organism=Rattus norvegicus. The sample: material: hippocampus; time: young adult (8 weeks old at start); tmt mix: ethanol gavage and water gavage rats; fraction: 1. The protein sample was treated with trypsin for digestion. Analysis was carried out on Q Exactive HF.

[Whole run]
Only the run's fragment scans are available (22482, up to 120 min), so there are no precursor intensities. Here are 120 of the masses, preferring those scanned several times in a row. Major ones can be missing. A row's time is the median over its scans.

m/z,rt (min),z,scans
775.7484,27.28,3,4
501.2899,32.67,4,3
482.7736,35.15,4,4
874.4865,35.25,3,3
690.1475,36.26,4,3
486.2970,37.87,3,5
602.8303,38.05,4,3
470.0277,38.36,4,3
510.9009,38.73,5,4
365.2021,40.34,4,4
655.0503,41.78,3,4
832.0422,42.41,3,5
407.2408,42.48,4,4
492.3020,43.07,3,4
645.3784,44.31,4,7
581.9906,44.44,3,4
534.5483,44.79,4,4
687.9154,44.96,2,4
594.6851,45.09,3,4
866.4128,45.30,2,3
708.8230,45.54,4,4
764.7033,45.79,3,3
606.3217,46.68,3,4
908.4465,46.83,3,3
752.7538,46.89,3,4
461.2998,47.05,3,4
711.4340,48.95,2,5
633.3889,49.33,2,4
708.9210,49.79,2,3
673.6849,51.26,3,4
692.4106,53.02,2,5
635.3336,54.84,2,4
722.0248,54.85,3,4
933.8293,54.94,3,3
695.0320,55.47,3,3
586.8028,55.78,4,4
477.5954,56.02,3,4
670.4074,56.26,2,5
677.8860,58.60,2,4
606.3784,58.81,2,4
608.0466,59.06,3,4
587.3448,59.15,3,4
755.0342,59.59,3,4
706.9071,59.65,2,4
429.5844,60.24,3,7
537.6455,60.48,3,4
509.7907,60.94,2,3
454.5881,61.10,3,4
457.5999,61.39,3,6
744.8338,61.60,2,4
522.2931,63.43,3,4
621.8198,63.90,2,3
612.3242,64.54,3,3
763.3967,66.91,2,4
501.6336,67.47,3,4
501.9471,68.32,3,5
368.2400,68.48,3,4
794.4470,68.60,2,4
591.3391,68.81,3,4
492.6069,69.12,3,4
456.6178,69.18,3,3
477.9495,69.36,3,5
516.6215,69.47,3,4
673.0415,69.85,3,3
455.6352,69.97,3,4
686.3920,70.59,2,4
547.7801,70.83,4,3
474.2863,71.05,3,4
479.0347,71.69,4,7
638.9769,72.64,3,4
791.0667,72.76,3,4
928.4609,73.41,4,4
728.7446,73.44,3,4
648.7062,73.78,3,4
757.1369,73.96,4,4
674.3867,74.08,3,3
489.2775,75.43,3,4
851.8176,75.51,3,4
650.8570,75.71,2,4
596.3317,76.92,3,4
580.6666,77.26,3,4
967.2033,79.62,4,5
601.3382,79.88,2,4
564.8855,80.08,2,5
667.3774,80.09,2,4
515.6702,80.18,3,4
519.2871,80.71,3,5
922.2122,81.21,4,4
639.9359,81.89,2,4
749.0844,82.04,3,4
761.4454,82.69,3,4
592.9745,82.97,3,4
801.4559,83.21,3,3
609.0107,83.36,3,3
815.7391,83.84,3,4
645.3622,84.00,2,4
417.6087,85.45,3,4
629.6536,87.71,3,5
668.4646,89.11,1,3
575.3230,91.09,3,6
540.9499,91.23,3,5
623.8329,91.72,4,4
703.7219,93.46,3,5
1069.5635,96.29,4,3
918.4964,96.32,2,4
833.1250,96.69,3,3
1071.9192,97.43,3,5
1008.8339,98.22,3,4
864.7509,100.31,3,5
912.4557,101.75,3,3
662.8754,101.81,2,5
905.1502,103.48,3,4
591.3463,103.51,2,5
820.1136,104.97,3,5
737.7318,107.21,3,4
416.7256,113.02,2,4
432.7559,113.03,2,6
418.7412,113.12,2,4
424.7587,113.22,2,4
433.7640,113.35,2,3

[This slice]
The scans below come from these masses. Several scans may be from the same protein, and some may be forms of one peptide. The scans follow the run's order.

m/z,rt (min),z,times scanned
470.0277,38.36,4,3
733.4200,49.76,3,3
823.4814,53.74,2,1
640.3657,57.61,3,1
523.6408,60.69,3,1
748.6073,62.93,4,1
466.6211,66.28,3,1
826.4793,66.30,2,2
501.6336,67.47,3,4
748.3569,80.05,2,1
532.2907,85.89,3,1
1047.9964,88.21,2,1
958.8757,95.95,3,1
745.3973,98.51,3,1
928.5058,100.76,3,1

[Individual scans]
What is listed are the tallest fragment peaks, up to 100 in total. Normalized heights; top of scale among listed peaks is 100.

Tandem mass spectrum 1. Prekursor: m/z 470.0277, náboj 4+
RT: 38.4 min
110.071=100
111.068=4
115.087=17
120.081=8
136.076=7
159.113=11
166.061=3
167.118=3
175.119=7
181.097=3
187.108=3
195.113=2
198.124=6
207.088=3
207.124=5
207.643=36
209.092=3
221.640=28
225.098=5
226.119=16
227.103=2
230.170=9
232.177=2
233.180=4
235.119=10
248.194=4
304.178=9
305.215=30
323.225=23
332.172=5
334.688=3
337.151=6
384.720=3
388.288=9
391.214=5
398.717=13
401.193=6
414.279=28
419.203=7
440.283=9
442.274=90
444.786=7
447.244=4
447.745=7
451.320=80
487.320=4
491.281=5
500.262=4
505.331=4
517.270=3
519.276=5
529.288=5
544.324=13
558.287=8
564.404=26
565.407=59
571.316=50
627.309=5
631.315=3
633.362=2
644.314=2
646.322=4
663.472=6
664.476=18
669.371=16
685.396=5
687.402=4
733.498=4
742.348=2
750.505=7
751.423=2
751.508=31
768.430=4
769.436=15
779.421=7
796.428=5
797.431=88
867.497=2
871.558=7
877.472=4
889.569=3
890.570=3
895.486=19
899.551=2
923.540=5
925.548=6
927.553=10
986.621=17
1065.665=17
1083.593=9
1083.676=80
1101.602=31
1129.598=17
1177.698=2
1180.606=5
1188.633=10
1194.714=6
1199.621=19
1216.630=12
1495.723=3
Candidates, best first:
  [TMTpro]-HEPQPPHSVLK[TMTpro]: 0.99
Protein: NCK interacting protein with SH3 domain (Nckipsd, D3ZWX4)
Peak labels:
* 110.07 = imm(H)
* 221.64 = b1 2+
* 305.22 = intact tag
* 332.17 = int. PPH
* 334.69 = b3 2+
* 398.72 = b4 2+
* 414.28 = a1
* 419.20 = int. PPHS
* 442.27 = b1
* 447.24 = b5 2+
* 451.32 = y1
* 564.40 = y2
* 571.32 = b2
* 644.31 = int. PQPPHS
* 663.47 = y3
* 750.51 = y4
* 768.43 = a4
* 796.43 = b4

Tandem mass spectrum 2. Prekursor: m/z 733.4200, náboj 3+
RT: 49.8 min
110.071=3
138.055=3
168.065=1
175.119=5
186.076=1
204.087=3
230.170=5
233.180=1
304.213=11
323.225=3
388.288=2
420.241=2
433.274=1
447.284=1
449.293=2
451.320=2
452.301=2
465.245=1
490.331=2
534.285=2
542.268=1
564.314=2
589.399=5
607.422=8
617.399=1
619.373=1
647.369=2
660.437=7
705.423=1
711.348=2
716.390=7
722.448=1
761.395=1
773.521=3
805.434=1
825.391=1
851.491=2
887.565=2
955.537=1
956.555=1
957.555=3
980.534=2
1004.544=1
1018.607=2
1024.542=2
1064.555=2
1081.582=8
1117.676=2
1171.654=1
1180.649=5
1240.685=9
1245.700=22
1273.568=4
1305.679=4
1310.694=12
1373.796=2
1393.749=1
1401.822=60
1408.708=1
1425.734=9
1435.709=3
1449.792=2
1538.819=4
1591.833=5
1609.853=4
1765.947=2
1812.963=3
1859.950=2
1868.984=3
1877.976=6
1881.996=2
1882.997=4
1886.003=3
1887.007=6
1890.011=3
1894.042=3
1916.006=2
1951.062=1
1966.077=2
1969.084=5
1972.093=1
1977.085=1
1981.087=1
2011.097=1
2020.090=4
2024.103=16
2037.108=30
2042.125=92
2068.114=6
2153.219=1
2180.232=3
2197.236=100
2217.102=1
Candidates, best first:
  K[TMTpro]GVAINMVTEEDK[TMTpro]R: 0.65
  [TMTpro]-KGVAINMVTEEDK[TMTpro]R: 0.35
The peaks do not settle the modification site.
Protein: a variant or close relative of Eukaryotic initiation factor 4A-II (Eif4a2, Q5RKI1)
Peak labels, assuming the first:
* 175.12 = y1
* 304.21 = y2 2+
* 490.33 = b2
* 589.40 = b3
* 607.42 = y2
* 660.44 = b4
* 705.42 = y3-NH3
* 722.45 = y3
* 761.40 = y10-NH3 2+
* 773.52 = b5
* 805.43 = y11 2+
* 851.49 = y4
* 887.57 = b6
* 980.53 = y5
* 1018.61 = b7
* 1064.56 = y6-NH3
* 1081.58 = y6
* 1117.68 = b8
* 1180.65 = y7
* 1408.71 = y9-NH3
* 1425.73 = y9
* 1538.82 = y10
* 1591.83 = b12
* 1609.85 = y11
* 1765.95 = y13

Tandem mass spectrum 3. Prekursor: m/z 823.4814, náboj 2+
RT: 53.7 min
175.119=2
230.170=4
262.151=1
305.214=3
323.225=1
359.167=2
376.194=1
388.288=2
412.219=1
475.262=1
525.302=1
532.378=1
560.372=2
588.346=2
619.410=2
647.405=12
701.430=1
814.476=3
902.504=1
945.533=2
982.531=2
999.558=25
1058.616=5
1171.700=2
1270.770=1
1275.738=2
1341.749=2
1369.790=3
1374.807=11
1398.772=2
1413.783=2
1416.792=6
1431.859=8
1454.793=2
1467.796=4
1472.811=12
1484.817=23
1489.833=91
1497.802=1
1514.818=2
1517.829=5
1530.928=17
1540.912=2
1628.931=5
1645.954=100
Candidates, best first: none found

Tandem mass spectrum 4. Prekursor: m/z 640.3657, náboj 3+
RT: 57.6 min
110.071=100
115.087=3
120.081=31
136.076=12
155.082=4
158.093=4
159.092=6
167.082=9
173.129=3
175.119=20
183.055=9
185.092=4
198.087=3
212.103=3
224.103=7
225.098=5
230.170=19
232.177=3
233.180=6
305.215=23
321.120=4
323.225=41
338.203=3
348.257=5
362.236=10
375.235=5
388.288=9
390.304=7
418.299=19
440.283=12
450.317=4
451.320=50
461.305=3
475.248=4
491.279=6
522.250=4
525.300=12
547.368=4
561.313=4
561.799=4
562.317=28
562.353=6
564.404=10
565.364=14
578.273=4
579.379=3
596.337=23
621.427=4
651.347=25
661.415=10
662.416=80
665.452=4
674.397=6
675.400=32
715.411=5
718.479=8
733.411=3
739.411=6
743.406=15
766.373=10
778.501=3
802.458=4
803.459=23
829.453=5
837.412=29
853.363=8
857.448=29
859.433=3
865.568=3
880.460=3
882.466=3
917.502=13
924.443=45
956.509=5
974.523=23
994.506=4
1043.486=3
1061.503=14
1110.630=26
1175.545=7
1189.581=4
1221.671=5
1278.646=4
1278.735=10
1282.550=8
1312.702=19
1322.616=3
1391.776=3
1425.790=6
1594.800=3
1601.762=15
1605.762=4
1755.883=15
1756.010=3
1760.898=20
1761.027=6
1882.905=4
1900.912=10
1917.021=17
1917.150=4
Candidates, best first:
  [TMTpro]-GEALQNGPSVPNK[TMTpro]: 0.99
Protein: KIAA1671 homolog (Kiaa1671, A0A0G2JZ88)
Peak labels:
* 305.22 = intact tag
* 362.24 = b1
* 451.32 = y1
* 491.28 = b2
* 562.32 = b3
* 565.36 = y2
* 662.42 = y3
* 675.40 = b4
* 803.46 = b5
* 917.50 = b6
* 956.51 = b7-H2O
* 974.52 = b7

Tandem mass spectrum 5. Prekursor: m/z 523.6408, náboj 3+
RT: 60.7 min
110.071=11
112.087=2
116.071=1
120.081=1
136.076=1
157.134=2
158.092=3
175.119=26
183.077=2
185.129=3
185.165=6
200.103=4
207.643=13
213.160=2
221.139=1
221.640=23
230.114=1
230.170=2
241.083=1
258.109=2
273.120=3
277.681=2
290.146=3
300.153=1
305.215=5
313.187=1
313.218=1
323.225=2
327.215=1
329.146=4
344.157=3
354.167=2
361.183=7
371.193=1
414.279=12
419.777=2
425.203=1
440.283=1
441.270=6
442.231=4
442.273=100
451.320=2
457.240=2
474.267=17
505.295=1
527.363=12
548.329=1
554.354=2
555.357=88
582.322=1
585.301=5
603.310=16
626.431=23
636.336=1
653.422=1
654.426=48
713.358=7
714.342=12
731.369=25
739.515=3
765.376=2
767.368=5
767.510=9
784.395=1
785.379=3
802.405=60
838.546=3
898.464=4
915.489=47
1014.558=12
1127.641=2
Candidates, best first:
  [TMTpro]-HLVIAQELADR: 0.99
Protein: G-protein-signaling modulator 1 (Gpsm1, Q9R080)
Peak labels:
* 110.07 = imm(H)
* 112.09 = imm(R-NH3)
* 157.13 = int. IA-CO
* 158.09 = y1-NH3
* 175.12 = y1
* 185.13 = int. IA
* 185.17 = int. LV-CO
* 200.10 = int. AQ
* 213.16 = int. LV
* 221.64 = b1 2+
* 230.11 = int. QE-CO
* 258.11 = int. QE
* 273.12 = y2-NH3
* 290.15 = y2
* 300.15 = int. LAD
* 305.22 = intact tag
* 313.19 = int. IAQ
* 329.15 = int. AQE
* 344.16 = y3-NH3
* 361.18 = y3
* 371.19 = int. QEL
* 414.28 = a1
* 419.78 = b5 2+
* 442.23 = int. IAQE
* 442.27 = b1
* 457.24 = y4-NH3
* 474.27 = y4
* 527.36 = a2
* 548.33 = b7 2+
* 555.36 = b2
* 585.30 = y5-H2O
* 603.31 = y5
* 626.43 = a3
* 654.43 = b3
* 713.36 = y6-H2O
* 714.34 = y6-NH3
* 731.37 = y6
* 739.52 = a4
* 767.51 = b4
* 784.40 = y7-H2O
* 785.38 = y7-NH3
* 802.41 = y7
* 838.55 = b5
* 898.46 = y8-NH3
* 915.49 = y8
* 1014.56 = y9
* 1127.64 = y10

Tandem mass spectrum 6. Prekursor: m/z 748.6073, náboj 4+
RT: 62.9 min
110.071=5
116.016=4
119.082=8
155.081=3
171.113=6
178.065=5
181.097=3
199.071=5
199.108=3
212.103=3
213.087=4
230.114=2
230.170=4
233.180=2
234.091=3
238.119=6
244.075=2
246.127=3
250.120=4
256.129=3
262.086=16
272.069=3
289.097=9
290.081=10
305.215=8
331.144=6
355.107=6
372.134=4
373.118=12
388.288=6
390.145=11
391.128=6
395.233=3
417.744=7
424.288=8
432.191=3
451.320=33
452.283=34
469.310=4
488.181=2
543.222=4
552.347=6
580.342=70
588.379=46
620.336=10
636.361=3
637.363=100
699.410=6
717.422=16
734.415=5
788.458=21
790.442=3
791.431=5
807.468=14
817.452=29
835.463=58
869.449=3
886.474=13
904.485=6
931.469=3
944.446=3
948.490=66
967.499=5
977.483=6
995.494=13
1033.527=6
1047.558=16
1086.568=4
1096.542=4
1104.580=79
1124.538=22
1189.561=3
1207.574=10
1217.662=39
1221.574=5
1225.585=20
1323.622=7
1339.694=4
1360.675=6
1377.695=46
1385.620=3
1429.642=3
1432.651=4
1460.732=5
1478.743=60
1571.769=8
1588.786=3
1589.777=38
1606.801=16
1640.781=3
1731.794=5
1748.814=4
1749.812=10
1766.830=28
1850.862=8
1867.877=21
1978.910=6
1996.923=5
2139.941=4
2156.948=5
Candidates, best first:
  [TMTpro]-FQGPTC[Carbamidomethyl]ETC[Carbamidomethyl]QTC[Carbamidomethyl]LGVC[Carbamidomethyl]AEHK[TMTpro]: 0.99
Protein: Integrin beta (Itgb1, A0ABK0LKB1)
Peak labels:
* 110.07 = imm(H)
* 155.08 = int. GP
* 171.11 = int. LG
* 181.10 = int. PT-H2O
* 199.11 = int. PT
* 212.10 = int. QT-H2O
* 230.11 = int. QT
* 234.09 = int. TC[Carbamidomethyl]-CO
* 238.12 = int. GPT-H2O
* 244.08 = int. TC[Carbamidomethyl]-H2O
* 256.13 = int. GPT
* 262.09 = int. TC[Carbamidomethyl]
* 272.07 = int. C[Carbamidomethyl]E-H2O
* 289.10 = int. C[Carbamidomethyl]Q
* 290.08 = int. C[Carbamidomethyl]E
* 305.22 = intact tag
* 331.14 = int. C[Carbamidomethyl]LG
* 372.13 = int. TC[Carbamidomethyl]Q-H2O
* 373.12 = int. TC[Carbamidomethyl]E-H2O
* 390.15 = int. TC[Carbamidomethyl]Q
* 391.13 = int. TC[Carbamidomethyl]E
* 424.29 = a1
* 432.19 = int. TC[Carbamidomethyl]LG
* 451.32 = y1
* 452.28 = b1
* 488.18 = int. PTC[Carbamidomethyl]E
* 552.35 = a2
* 580.34 = b2
* 588.38 = y2
* 620.34 = b3-NH3
* 637.36 = b3
* 699.41 = y3-H2O
* 717.42 = y3
* 734.42 = b4
* 788.46 = y4
* 807.47 = a5
* 817.45 = b5-H2O
* 835.46 = b5
* 931.47 = y5-NH3
* 948.49 = y5
* 967.50 = a6
* 977.48 = b6-H2O
* 995.49 = b6
* 1047.56 = y6
* 1086.57 = y7-H2O
* 1096.54 = a7
* 1104.58 = y7
* 1124.54 = b7
* 1207.57 = b8-H2O
* 1217.66 = y8
* 1225.59 = b8
* 1360.68 = y9-NH3
* 1377.70 = y9
* 1385.62 = b9
* 1460.73 = y10-H2O
* 1478.74 = y10
* 1588.79 = y11-H2O
* 1589.78 = y11-NH3
* 1606.80 = y11
* 1748.81 = y12-H2O
* 1749.81 = y12-NH3
* 1766.83 = y12
* 1850.86 = y13-NH3
* 1867.88 = y13
* 1978.91 = y14-H2O
* 1996.92 = y14
* 2139.94 = y15-NH3
* 2156.95 = y15

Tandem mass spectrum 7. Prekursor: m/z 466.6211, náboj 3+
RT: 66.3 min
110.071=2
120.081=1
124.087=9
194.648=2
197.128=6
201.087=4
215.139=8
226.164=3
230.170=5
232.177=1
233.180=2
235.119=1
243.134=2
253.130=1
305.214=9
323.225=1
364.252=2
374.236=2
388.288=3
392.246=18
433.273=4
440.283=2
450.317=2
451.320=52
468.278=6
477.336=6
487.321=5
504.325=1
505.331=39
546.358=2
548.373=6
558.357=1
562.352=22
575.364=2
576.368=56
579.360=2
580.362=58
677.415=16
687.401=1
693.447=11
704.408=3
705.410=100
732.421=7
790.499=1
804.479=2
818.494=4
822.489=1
Candidates, best first:
  [TMTpro]-SLAEIEK[TMTpro]: 0.65
  [TMTpro]-SLAELEK[TMTpro]: 0.30
The I/L forms fit the peaks equally well.
Protein: Multivesicular body subunit 12B (Mvb12b, A0ABK0L6V2)
Peak labels, assuming the first:
* 201.09 = int. AE
* 215.14 = int. EI-CO
* 226.16 = y1 2+
* 243.13 = int. EI
* 305.21 = intact tag
* 364.25 = a1
* 392.25 = b1
* 451.32 = y1
* 477.34 = a2
* 487.32 = b2-H2O
* 505.33 = b2
* 548.37 = a3
* 558.36 = b3-H2O
* 562.35 = y2-H2O
* 576.37 = b3
* 580.36 = y2
* 677.42 = a4
* 687.40 = b4-H2O
* 693.45 = y3
* 705.41 = b4
* 790.50 = a5
* 804.48 = y4-H2O
* 818.49 = b5
* 822.49 = y4

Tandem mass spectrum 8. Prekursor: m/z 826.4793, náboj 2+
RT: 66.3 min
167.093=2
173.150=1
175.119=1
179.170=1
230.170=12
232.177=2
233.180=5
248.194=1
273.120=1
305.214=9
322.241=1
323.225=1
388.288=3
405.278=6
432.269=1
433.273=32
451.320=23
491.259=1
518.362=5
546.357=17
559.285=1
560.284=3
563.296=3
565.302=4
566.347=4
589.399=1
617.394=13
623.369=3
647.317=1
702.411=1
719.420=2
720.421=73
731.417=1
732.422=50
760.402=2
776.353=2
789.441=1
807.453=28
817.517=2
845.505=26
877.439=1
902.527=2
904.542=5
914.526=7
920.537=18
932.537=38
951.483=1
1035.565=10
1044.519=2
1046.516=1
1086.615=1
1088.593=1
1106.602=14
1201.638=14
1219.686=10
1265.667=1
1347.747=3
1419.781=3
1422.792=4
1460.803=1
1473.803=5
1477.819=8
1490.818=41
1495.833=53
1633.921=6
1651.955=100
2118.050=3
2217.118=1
Candidates, best first:
  [TMTpro]-QIADLSPGDK[TMTpro]: 0.99
Protein: NCK interacting protein with SH3 domain (Nckipsd, D3ZWX4)
Peak labels:
* 305.21 = intact tag
* 405.28 = a1
* 433.27 = b1
* 451.32 = y1
* 518.36 = a2
* 546.36 = b2
* 566.35 = y2
* 589.40 = a3
* 617.39 = b3
* 623.37 = y3
* 702.41 = y4-H2O
* 720.42 = y4
* 732.42 = b4
* 789.44 = y5-H2O
* 807.45 = y5
* 845.51 = b5
* 902.53 = y6-H2O
* 904.54 = a6
* 914.53 = b6-H2O
* 920.54 = y6
* 932.54 = b6
* 1035.57 = y7
* 1086.62 = b8
* 1088.59 = y8-H2O
* 1106.60 = y8
* 1201.64 = b9
* 1219.69 = y9
* 1651.96 = p

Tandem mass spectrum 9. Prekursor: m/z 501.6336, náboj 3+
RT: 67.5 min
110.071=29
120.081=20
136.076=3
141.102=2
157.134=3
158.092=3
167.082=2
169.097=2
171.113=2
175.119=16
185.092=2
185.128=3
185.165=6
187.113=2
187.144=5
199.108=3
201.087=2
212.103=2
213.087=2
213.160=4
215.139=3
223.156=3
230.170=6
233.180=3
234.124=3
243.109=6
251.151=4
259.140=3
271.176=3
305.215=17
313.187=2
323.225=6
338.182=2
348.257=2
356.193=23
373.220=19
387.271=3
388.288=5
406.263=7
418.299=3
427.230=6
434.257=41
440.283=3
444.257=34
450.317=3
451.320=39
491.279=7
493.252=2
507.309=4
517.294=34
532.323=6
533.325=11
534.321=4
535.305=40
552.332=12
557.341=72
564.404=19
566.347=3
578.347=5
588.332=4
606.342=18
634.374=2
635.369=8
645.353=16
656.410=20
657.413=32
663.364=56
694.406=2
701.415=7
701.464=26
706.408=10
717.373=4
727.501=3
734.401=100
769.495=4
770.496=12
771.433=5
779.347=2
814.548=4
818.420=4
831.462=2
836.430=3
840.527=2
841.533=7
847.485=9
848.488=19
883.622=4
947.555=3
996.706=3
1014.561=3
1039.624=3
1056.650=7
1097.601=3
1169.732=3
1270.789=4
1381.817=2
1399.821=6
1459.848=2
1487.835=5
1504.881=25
Candidates, best first:
  [TMTpro]-ETQALVLAPTR: 0.99
Protein: Eukaryotic initiation factor 4A-II (Eif4a2, Q5RKI1)
Peak labels:
* 141.10 = int. AP-CO
* 157.13 = int. AL-CO
* 158.09 = y1-NH3
* 169.10 = int. AP
* 171.11 = int. PT-CO
* 175.12 = y1
* 185.13 = int. AL
* 185.17 = int. LV-CO
* 187.11 = y3 2+
* 199.11 = int. PT
* 213.16 = int. LV
* 259.14 = y2-NH3
* 305.22 = intact tag
* 313.19 = int. QAL
* 356.19 = y3-NH3
* 373.22 = y3
* 406.26 = a1
* 427.23 = y4-NH3
* 434.26 = b1
* 444.26 = y4
* 507.31 = a2
* 517.29 = b2-H2O
* 535.31 = b2
* 557.34 = y5
* 635.37 = a3
* 645.35 = b3-H2O
* 656.41 = y6
* 663.36 = b3
* 706.41 = a4
* 717.37 = b4-NH3
* 734.40 = b4
* 769.50 = y7
* 840.53 = y8
* 847.49 = b5

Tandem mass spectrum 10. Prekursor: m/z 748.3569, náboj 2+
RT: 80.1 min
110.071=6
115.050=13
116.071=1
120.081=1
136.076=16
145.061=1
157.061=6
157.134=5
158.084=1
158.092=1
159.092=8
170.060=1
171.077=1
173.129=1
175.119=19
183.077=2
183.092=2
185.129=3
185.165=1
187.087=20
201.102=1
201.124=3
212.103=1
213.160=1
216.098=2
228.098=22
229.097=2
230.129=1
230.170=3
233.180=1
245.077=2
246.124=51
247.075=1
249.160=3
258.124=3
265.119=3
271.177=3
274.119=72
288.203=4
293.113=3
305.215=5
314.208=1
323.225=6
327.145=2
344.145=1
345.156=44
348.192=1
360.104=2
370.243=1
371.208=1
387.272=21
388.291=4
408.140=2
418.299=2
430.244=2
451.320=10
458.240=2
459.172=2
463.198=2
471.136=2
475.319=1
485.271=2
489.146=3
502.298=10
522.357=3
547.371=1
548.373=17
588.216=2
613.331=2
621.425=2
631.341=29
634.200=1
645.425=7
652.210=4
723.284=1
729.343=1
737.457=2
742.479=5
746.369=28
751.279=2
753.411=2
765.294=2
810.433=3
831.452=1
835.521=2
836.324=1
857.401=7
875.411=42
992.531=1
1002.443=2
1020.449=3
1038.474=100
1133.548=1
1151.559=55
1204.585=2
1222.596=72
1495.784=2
Candidates, best first:
  SWALYEDEDVIR: 0.99
Protein: NCK interacting protein with SH3 domain (Nckipsd, D3ZWX4)
Peak labels:
* 136.08 = imm(Y)
* 157.13 = int. AL-CO
* 158.09 = y1-NH3
* 159.09 = imm(W)
* 175.12 = y1
* 185.13 = int. AL
* 185.17 = int. VI-CO
* 213.16 = int. VI
* 230.13 = int. WA-CO
* 245.08 = int. ED
* 246.12 = a2
* 258.12 = int. WA
* 265.12 = int. YE-CO
* 271.18 = y2-NH3
* 274.12 = b2
* 288.20 = y2
* 293.11 = int. YE
* 327.15 = b3-H2O
* 344.15 = int. EDV
* 345.16 = b3
* 348.19 = int. ALY
* 360.10 = int. DED
* 370.24 = y3-NH3
* 371.21 = int. WAL
* 387.27 = y3
* 408.14 = int. YED
* 430.24 = a4
* 458.24 = b4
* 459.17 = int. DEDV
* 485.27 = y4-NH3
* 489.15 = int. EDED
* 502.30 = y4
* 613.33 = y5-H2O
* 631.34 = y5
* 729.34 = y6-NH3
* 746.37 = y6
* 857.40 = y7-H2O
* 875.41 = y7
* 1038.47 = y8
* 1133.55 = y9-H2O
* 1151.56 = y9
* 1204.59 = y10-H2O
* 1222.60 = y10

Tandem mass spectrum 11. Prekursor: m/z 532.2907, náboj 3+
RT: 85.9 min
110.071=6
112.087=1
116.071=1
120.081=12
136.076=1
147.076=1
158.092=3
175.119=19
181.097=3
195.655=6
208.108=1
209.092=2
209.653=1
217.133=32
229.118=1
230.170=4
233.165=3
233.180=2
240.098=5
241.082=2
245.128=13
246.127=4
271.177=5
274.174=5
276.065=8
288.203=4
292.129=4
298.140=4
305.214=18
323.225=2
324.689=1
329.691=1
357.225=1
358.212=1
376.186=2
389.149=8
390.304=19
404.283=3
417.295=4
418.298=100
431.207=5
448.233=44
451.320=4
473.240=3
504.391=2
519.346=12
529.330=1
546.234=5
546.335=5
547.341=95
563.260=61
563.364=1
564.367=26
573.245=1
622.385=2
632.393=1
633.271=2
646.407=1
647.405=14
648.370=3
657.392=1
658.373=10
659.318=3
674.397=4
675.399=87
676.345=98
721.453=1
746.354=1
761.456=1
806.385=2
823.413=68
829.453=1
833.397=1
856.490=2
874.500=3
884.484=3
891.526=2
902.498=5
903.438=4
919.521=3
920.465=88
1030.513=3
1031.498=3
Candidates, best first:
  [TMTpro]-LEQPFIDC[Carbamidomethyl]IR: 0.99
Protein: Prolyl endopeptidase-like (Prepl, Q5HZA6)
Peak labels:
* 112.09 = imm(R-NH3)
* 120.08 = imm(F)
* 158.09 = y1-NH3
* 175.12 = y1
* 217.13 = int. PF-CO
* 229.12 = int. ID
* 245.13 = int. PF
* 271.18 = y2-NH3
* 276.07 = int. DC[Carbamidomethyl]
* 288.20 = y2
* 305.21 = intact tag
* 358.21 = int. PFI
* 376.19 = int. FID
* 389.15 = int. IDC[Carbamidomethyl]
* 390.30 = a1
* 418.30 = b1
* 431.21 = y3-NH3
* 448.23 = y3
* 473.24 = int. PFID
* 519.35 = a2
* 529.33 = b2-H2O
* 546.23 = y4-NH3
* 547.34 = b2
* 563.26 = y4
* 633.27 = int. PFIDC[Carbamidomethyl]
* 647.41 = a3
* 657.39 = b3-H2O
* 658.37 = b3-NH3
* 659.32 = y5-NH3
* 675.40 = b3
* 676.35 = y5
* 746.35 = int. PFIDC[Carbamidomethyl]I
* 806.39 = y6-NH3
* 823.41 = y6
* 891.53 = a5
* 902.50 = b5-NH3
* 903.44 = y7-NH3
* 919.52 = b5
* 920.47 = y7
* 1030.51 = y8-H2O
* 1031.50 = y8-NH3

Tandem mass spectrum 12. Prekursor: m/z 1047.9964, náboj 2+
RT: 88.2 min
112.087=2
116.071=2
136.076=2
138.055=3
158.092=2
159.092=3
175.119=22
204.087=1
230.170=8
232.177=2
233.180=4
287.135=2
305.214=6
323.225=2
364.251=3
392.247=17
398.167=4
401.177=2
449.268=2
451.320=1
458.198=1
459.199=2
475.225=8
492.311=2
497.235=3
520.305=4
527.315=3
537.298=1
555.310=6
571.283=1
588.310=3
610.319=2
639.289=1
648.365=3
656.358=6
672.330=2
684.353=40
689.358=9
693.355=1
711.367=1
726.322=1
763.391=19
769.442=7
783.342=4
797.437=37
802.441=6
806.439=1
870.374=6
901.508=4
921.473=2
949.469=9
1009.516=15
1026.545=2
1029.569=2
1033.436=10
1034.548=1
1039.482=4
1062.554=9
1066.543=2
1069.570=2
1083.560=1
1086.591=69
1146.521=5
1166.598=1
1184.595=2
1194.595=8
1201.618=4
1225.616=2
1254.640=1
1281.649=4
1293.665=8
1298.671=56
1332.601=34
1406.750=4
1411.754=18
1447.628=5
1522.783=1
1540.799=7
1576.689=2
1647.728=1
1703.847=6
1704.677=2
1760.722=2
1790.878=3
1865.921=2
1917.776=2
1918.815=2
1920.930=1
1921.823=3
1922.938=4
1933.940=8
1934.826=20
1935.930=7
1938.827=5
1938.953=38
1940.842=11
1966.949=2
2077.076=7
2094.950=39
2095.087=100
Candidates, best first:
  [TMTpro]-SGAQDWIYSGSYWDR: 0.99
Protein: Oxysterol-binding protein-related protein 1 (Osbpl1a, Q8K4M9)
Peak labels:
* 112.09 = imm(R-NH3)
* 136.08 = imm(Y)
* 158.09 = y1-NH3
* 159.09 = imm(W)
* 175.12 = y1
* 305.21 = intact tag
* 364.25 = a1
* 392.25 = b1
* 449.27 = b2
* 459.20 = y3-NH3
* 492.31 = a3
* 520.31 = b3
* 639.29 = y4
* 648.37 = b4
* 726.32 = y5
* 763.39 = b5
* 783.34 = y6
* 870.37 = y7
* 921.47 = a6
* 949.47 = b6
* 1033.44 = y8
* 1039.48 = p-NH3 2+
* 1062.55 = b7
* 1146.52 = y9
* 1225.62 = b8
* 1332.60 = y10
* 1447.63 = y11

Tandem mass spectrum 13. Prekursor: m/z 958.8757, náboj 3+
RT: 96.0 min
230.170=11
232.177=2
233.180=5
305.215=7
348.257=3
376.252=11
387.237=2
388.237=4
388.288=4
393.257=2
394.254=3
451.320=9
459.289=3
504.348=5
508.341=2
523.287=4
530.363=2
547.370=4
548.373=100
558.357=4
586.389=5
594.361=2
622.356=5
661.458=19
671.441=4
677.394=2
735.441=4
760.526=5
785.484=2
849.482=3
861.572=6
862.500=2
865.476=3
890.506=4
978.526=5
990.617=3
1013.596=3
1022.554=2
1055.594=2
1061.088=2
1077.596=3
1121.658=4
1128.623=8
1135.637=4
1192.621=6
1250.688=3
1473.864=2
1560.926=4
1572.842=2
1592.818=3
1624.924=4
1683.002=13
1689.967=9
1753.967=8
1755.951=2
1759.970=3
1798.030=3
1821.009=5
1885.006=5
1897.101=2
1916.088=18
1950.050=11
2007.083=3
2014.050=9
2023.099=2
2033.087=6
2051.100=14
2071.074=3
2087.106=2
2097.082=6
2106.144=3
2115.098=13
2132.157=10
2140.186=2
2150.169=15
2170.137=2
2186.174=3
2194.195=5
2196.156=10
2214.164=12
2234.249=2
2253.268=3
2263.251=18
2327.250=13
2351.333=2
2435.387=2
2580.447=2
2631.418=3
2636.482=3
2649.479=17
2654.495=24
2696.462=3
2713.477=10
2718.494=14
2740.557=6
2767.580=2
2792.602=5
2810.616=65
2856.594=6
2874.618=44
Candidates, best first:
  [TMTpro]-AM[Oxidation]VLNEVDK[TMTpro]EMETVIPK[TMTpro]: 0.99
Protein: Oxysterol-binding protein-related protein 1 (Osbpl1a, Q8K4M9)
Peak labels:
* 305.22 = intact tag
* 348.26 = a1
* 376.25 = b1
* 451.32 = y1
* 459.29 = b2-CH4SO
* 523.29 = b2
* 530.36 = y2-H2O
* 548.37 = y2
* 558.36 = b3-CH4SO
* 594.36 = a3
* 622.36 = b3
* 661.46 = y3
* 671.44 = b4-CH4SO
* 735.44 = b4
* 760.53 = y4
* 785.48 = b5-CH4SO
* 849.48 = b5
* 861.57 = y5
* 890.51 = y10-H2O 2+
* 978.53 = b6
* 990.62 = y6
* 1013.60 = b7-CH4SO
* 1077.60 = b7
* 1121.66 = y7
* 1128.62 = b8-CH4SO
* 1192.62 = b8
* 1560.93 = b9-CH4SO
* 1624.92 = b9
* 1683.00 = y9
* 1689.97 = b10-CH4SO
* 1753.97 = b10
* 1798.03 = y10
* 1821.01 = b11-CH4SO
* 1885.01 = b11
* 1897.10 = y11
* 1950.05 = b12-CH4SO
* 2014.05 = b12
* 2051.10 = b13-CH4SO
* 2087.11 = a13
* 2097.08 = b13-H2O
* 2115.10 = b13
* 2140.19 = y13
* 2150.17 = b14-CH4SO
* 2186.17 = a14
* 2196.16 = b14-H2O
* 2214.16 = b14
* 2253.27 = y14
* 2263.25 = b15-CH4SO
* 2327.25 = b15
* 2435.39 = y16-CH4SO
* 2874.62 = p

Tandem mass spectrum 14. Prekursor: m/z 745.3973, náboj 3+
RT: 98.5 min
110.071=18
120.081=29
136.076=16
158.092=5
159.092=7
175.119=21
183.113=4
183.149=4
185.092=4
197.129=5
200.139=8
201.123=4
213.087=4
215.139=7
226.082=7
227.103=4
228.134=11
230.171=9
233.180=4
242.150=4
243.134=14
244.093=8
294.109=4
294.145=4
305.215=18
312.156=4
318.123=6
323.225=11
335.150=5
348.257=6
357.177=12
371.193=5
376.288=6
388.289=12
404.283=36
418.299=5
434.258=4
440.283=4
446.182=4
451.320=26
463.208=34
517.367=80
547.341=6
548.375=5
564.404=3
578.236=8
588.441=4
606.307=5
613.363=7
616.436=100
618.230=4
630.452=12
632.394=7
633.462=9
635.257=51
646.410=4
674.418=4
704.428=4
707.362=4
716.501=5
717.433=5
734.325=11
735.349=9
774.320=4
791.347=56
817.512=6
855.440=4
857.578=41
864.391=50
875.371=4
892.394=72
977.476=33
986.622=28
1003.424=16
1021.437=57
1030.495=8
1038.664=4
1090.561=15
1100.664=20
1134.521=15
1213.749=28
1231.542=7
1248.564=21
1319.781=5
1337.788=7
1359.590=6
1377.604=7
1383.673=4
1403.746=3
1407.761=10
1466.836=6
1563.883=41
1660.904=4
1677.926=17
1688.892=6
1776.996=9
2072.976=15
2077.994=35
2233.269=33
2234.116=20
Candidates, best first:
  [TMTpro]-VLVQLENLETGVGDQC[Carbamidomethyl]R: 0.99
Protein: Plexin-B3 (Plxnb3, D3ZLH5)
Peak labels:
* 158.09 = y1-NH3
* 175.12 = y1
* 200.14 = int. VQ-CO
* 215.14 = int. LE-CO
* 226.08 = int. EN-H2O
* 228.13 = int. VQ
* 242.15 = int. QL
* 243.13 = int. LE
* 244.09 = int. EN
* 305.22 = intact tag
* 318.12 = y2-NH3
* 335.15 = y2
* 357.18 = int. LEN
* 371.19 = int. QLE
* 376.29 = a1
* 404.28 = b1
* 446.18 = y3-NH3
* 463.21 = y3
* 517.37 = b2
* 578.24 = y4
* 588.44 = a3
* 616.44 = b3
* 618.23 = y5-NH3
* 635.26 = y5
* 734.33 = y6
* 774.32 = y7-NH3
* 791.35 = y7
* 857.58 = b5
* 875.37 = y8-NH3
* 892.39 = y8
* 986.62 = b6
* 1003.42 = y9-H2O
* 1021.44 = y9
* 1100.66 = b7
* 1134.52 = y10
* 1213.75 = b8
* 1231.54 = y11-NH3
* 1248.56 = y11
* 1359.59 = y12-H2O
* 1377.60 = y12

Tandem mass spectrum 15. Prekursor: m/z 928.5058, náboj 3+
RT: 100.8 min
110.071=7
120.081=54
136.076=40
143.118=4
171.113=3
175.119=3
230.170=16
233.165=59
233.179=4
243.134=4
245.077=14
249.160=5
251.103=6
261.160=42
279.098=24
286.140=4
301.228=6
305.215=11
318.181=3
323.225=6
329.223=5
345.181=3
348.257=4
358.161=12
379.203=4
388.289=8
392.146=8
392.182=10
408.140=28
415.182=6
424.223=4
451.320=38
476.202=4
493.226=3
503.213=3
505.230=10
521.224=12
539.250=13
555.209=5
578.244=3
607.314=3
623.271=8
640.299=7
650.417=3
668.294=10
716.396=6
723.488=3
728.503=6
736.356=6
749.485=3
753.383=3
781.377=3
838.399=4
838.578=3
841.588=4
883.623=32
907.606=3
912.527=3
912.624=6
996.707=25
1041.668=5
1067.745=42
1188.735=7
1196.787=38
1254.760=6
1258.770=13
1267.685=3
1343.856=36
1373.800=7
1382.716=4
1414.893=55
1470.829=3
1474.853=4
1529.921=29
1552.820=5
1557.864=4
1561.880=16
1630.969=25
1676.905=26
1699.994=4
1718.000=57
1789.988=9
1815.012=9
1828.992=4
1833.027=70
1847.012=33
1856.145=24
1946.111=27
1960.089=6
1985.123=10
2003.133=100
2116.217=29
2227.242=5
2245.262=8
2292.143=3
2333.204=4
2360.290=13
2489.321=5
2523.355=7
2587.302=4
Candidates, best first:
  FLYDELGLDSTDAFEALK[TMTpro]K[TMTpro]: 0.99
Protein: Prolyl endopeptidase-like (Prepl, Q5HZA6)
Peak labels:
* 120.08 = imm(F)
* 136.08 = imm(Y)
* 143.12 = int. LG-CO
* 171.11 = int. LG
* 233.17 = a2
* 243.13 = int. EL
* 245.08 = int. DE
* 251.10 = int. YD-CO
* 261.16 = b2
* 279.10 = int. YD
* 286.14 = int. GLD
* 305.22 = intact tag
* 358.16 = int. DEL
* 392.18 = int. LYD
* 408.14 = int. YDE
* 415.18 = int. DELG
* 424.22 = b3
* 451.32 = y1
* 521.22 = int. LYDE
* 539.25 = b4
* 640.30 = a5
* 668.29 = b5
* 753.38 = a6
* 781.38 = b6
* 838.40 = b7
* 883.62 = y2
* 996.71 = y3
* 1067.75 = y4
* 1196.79 = y5
* 1343.86 = y6
* 1414.89 = y7
* 1529.92 = y8
* 1630.97 = y9
* 1699.99 = y10-H2O
* 1718.00 = y10
* 1815.01 = y11-H2O
* 1833.03 = y11
* 1946.11 = y12
* 1985.12 = y13-H2O
* 2003.13 = y13
* 2116.22 = y14
* 2227.24 = y15-H2O
* 2245.26 = y15
* 2333.20 = b18
* 2360.29 = y16
* 2523.36 = y17

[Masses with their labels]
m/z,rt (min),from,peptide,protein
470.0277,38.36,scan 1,[TMTpro]-HEPQPPHSVLK[TMTpro],Nckipsd
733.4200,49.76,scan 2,K[TMTpro]GVAINMVTEEDK[TMTpro]R (site uncertain),a variant or close relative of Eif4a2
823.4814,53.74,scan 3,not assigned,-
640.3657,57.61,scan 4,[TMTpro]-GEALQNGPSVPNK[TMTpro],KIAA1671 homolog (A0A0G2JZ88)
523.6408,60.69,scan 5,[TMTpro]-HLVIAQELADR,Gpsm1
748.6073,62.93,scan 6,[TMTpro]-FQGPTC[Carbamidomethyl]ETC[Carbamidomethyl]QTC[Carbamidomethyl]LGVC[Carbamidomethyl]AEHK[TMTpro],Itgb1
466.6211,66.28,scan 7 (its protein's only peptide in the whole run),[TMTpro]-SLAEIEK[TMTpro] (I or L uncertain),Mvb12b (rests on one peptide)
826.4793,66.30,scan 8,[TMTpro]-QIADLSPGDK[TMTpro],Nckipsd
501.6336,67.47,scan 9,[TMTpro]-ETQALVLAPTR,Eif4a2
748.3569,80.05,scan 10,SWALYEDEDVIR,Nckipsd
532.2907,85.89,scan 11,[TMTpro]-LEQPFIDC[Carbamidomethyl]IR,Prepl
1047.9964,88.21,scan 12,[TMTpro]-SGAQDWIYSGSYWDR,Osbpl1a
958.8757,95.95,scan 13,[TMTpro]-AM[Oxidation]VLNEVDK[TMTpro]EMETVIPK[TMTpro],Osbpl1a
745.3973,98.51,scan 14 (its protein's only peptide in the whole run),[TMTpro]-VLVQLENLETGVGDQC[Carbamidomethyl]R,Plxnb3 (rests on one peptide)
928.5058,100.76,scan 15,FLYDELGLDSTDAFEALK[TMTpro]K[TMTpro],Prepl

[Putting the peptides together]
- Scans 1, 8 and 10: 3 peptides of NCK interacting protein with SH3 domain (Nckipsd, D3ZWX4). These scans cover residues 449-460, 655-665 and 695-704 of its 771 residues.
- Scans 2 and 9: 2 peptides of Eukaryotic initiation factor 4A-II (Eif4a2, Q5RKI1) or of its close relatives.
- Scans 11 and 15: 2 peptides of Prolyl endopeptidase-like (Prepl, Q5HZA6). These scans cover residues 152-161 and 704-722 of its 726 residues.
- Scans 12 and 13: 2 peptides of Oxysterol-binding protein-related protein 1 (Osbpl1a, Q8K4M9). These scans cover residues 853-869 and 927-941 of its 950 residues.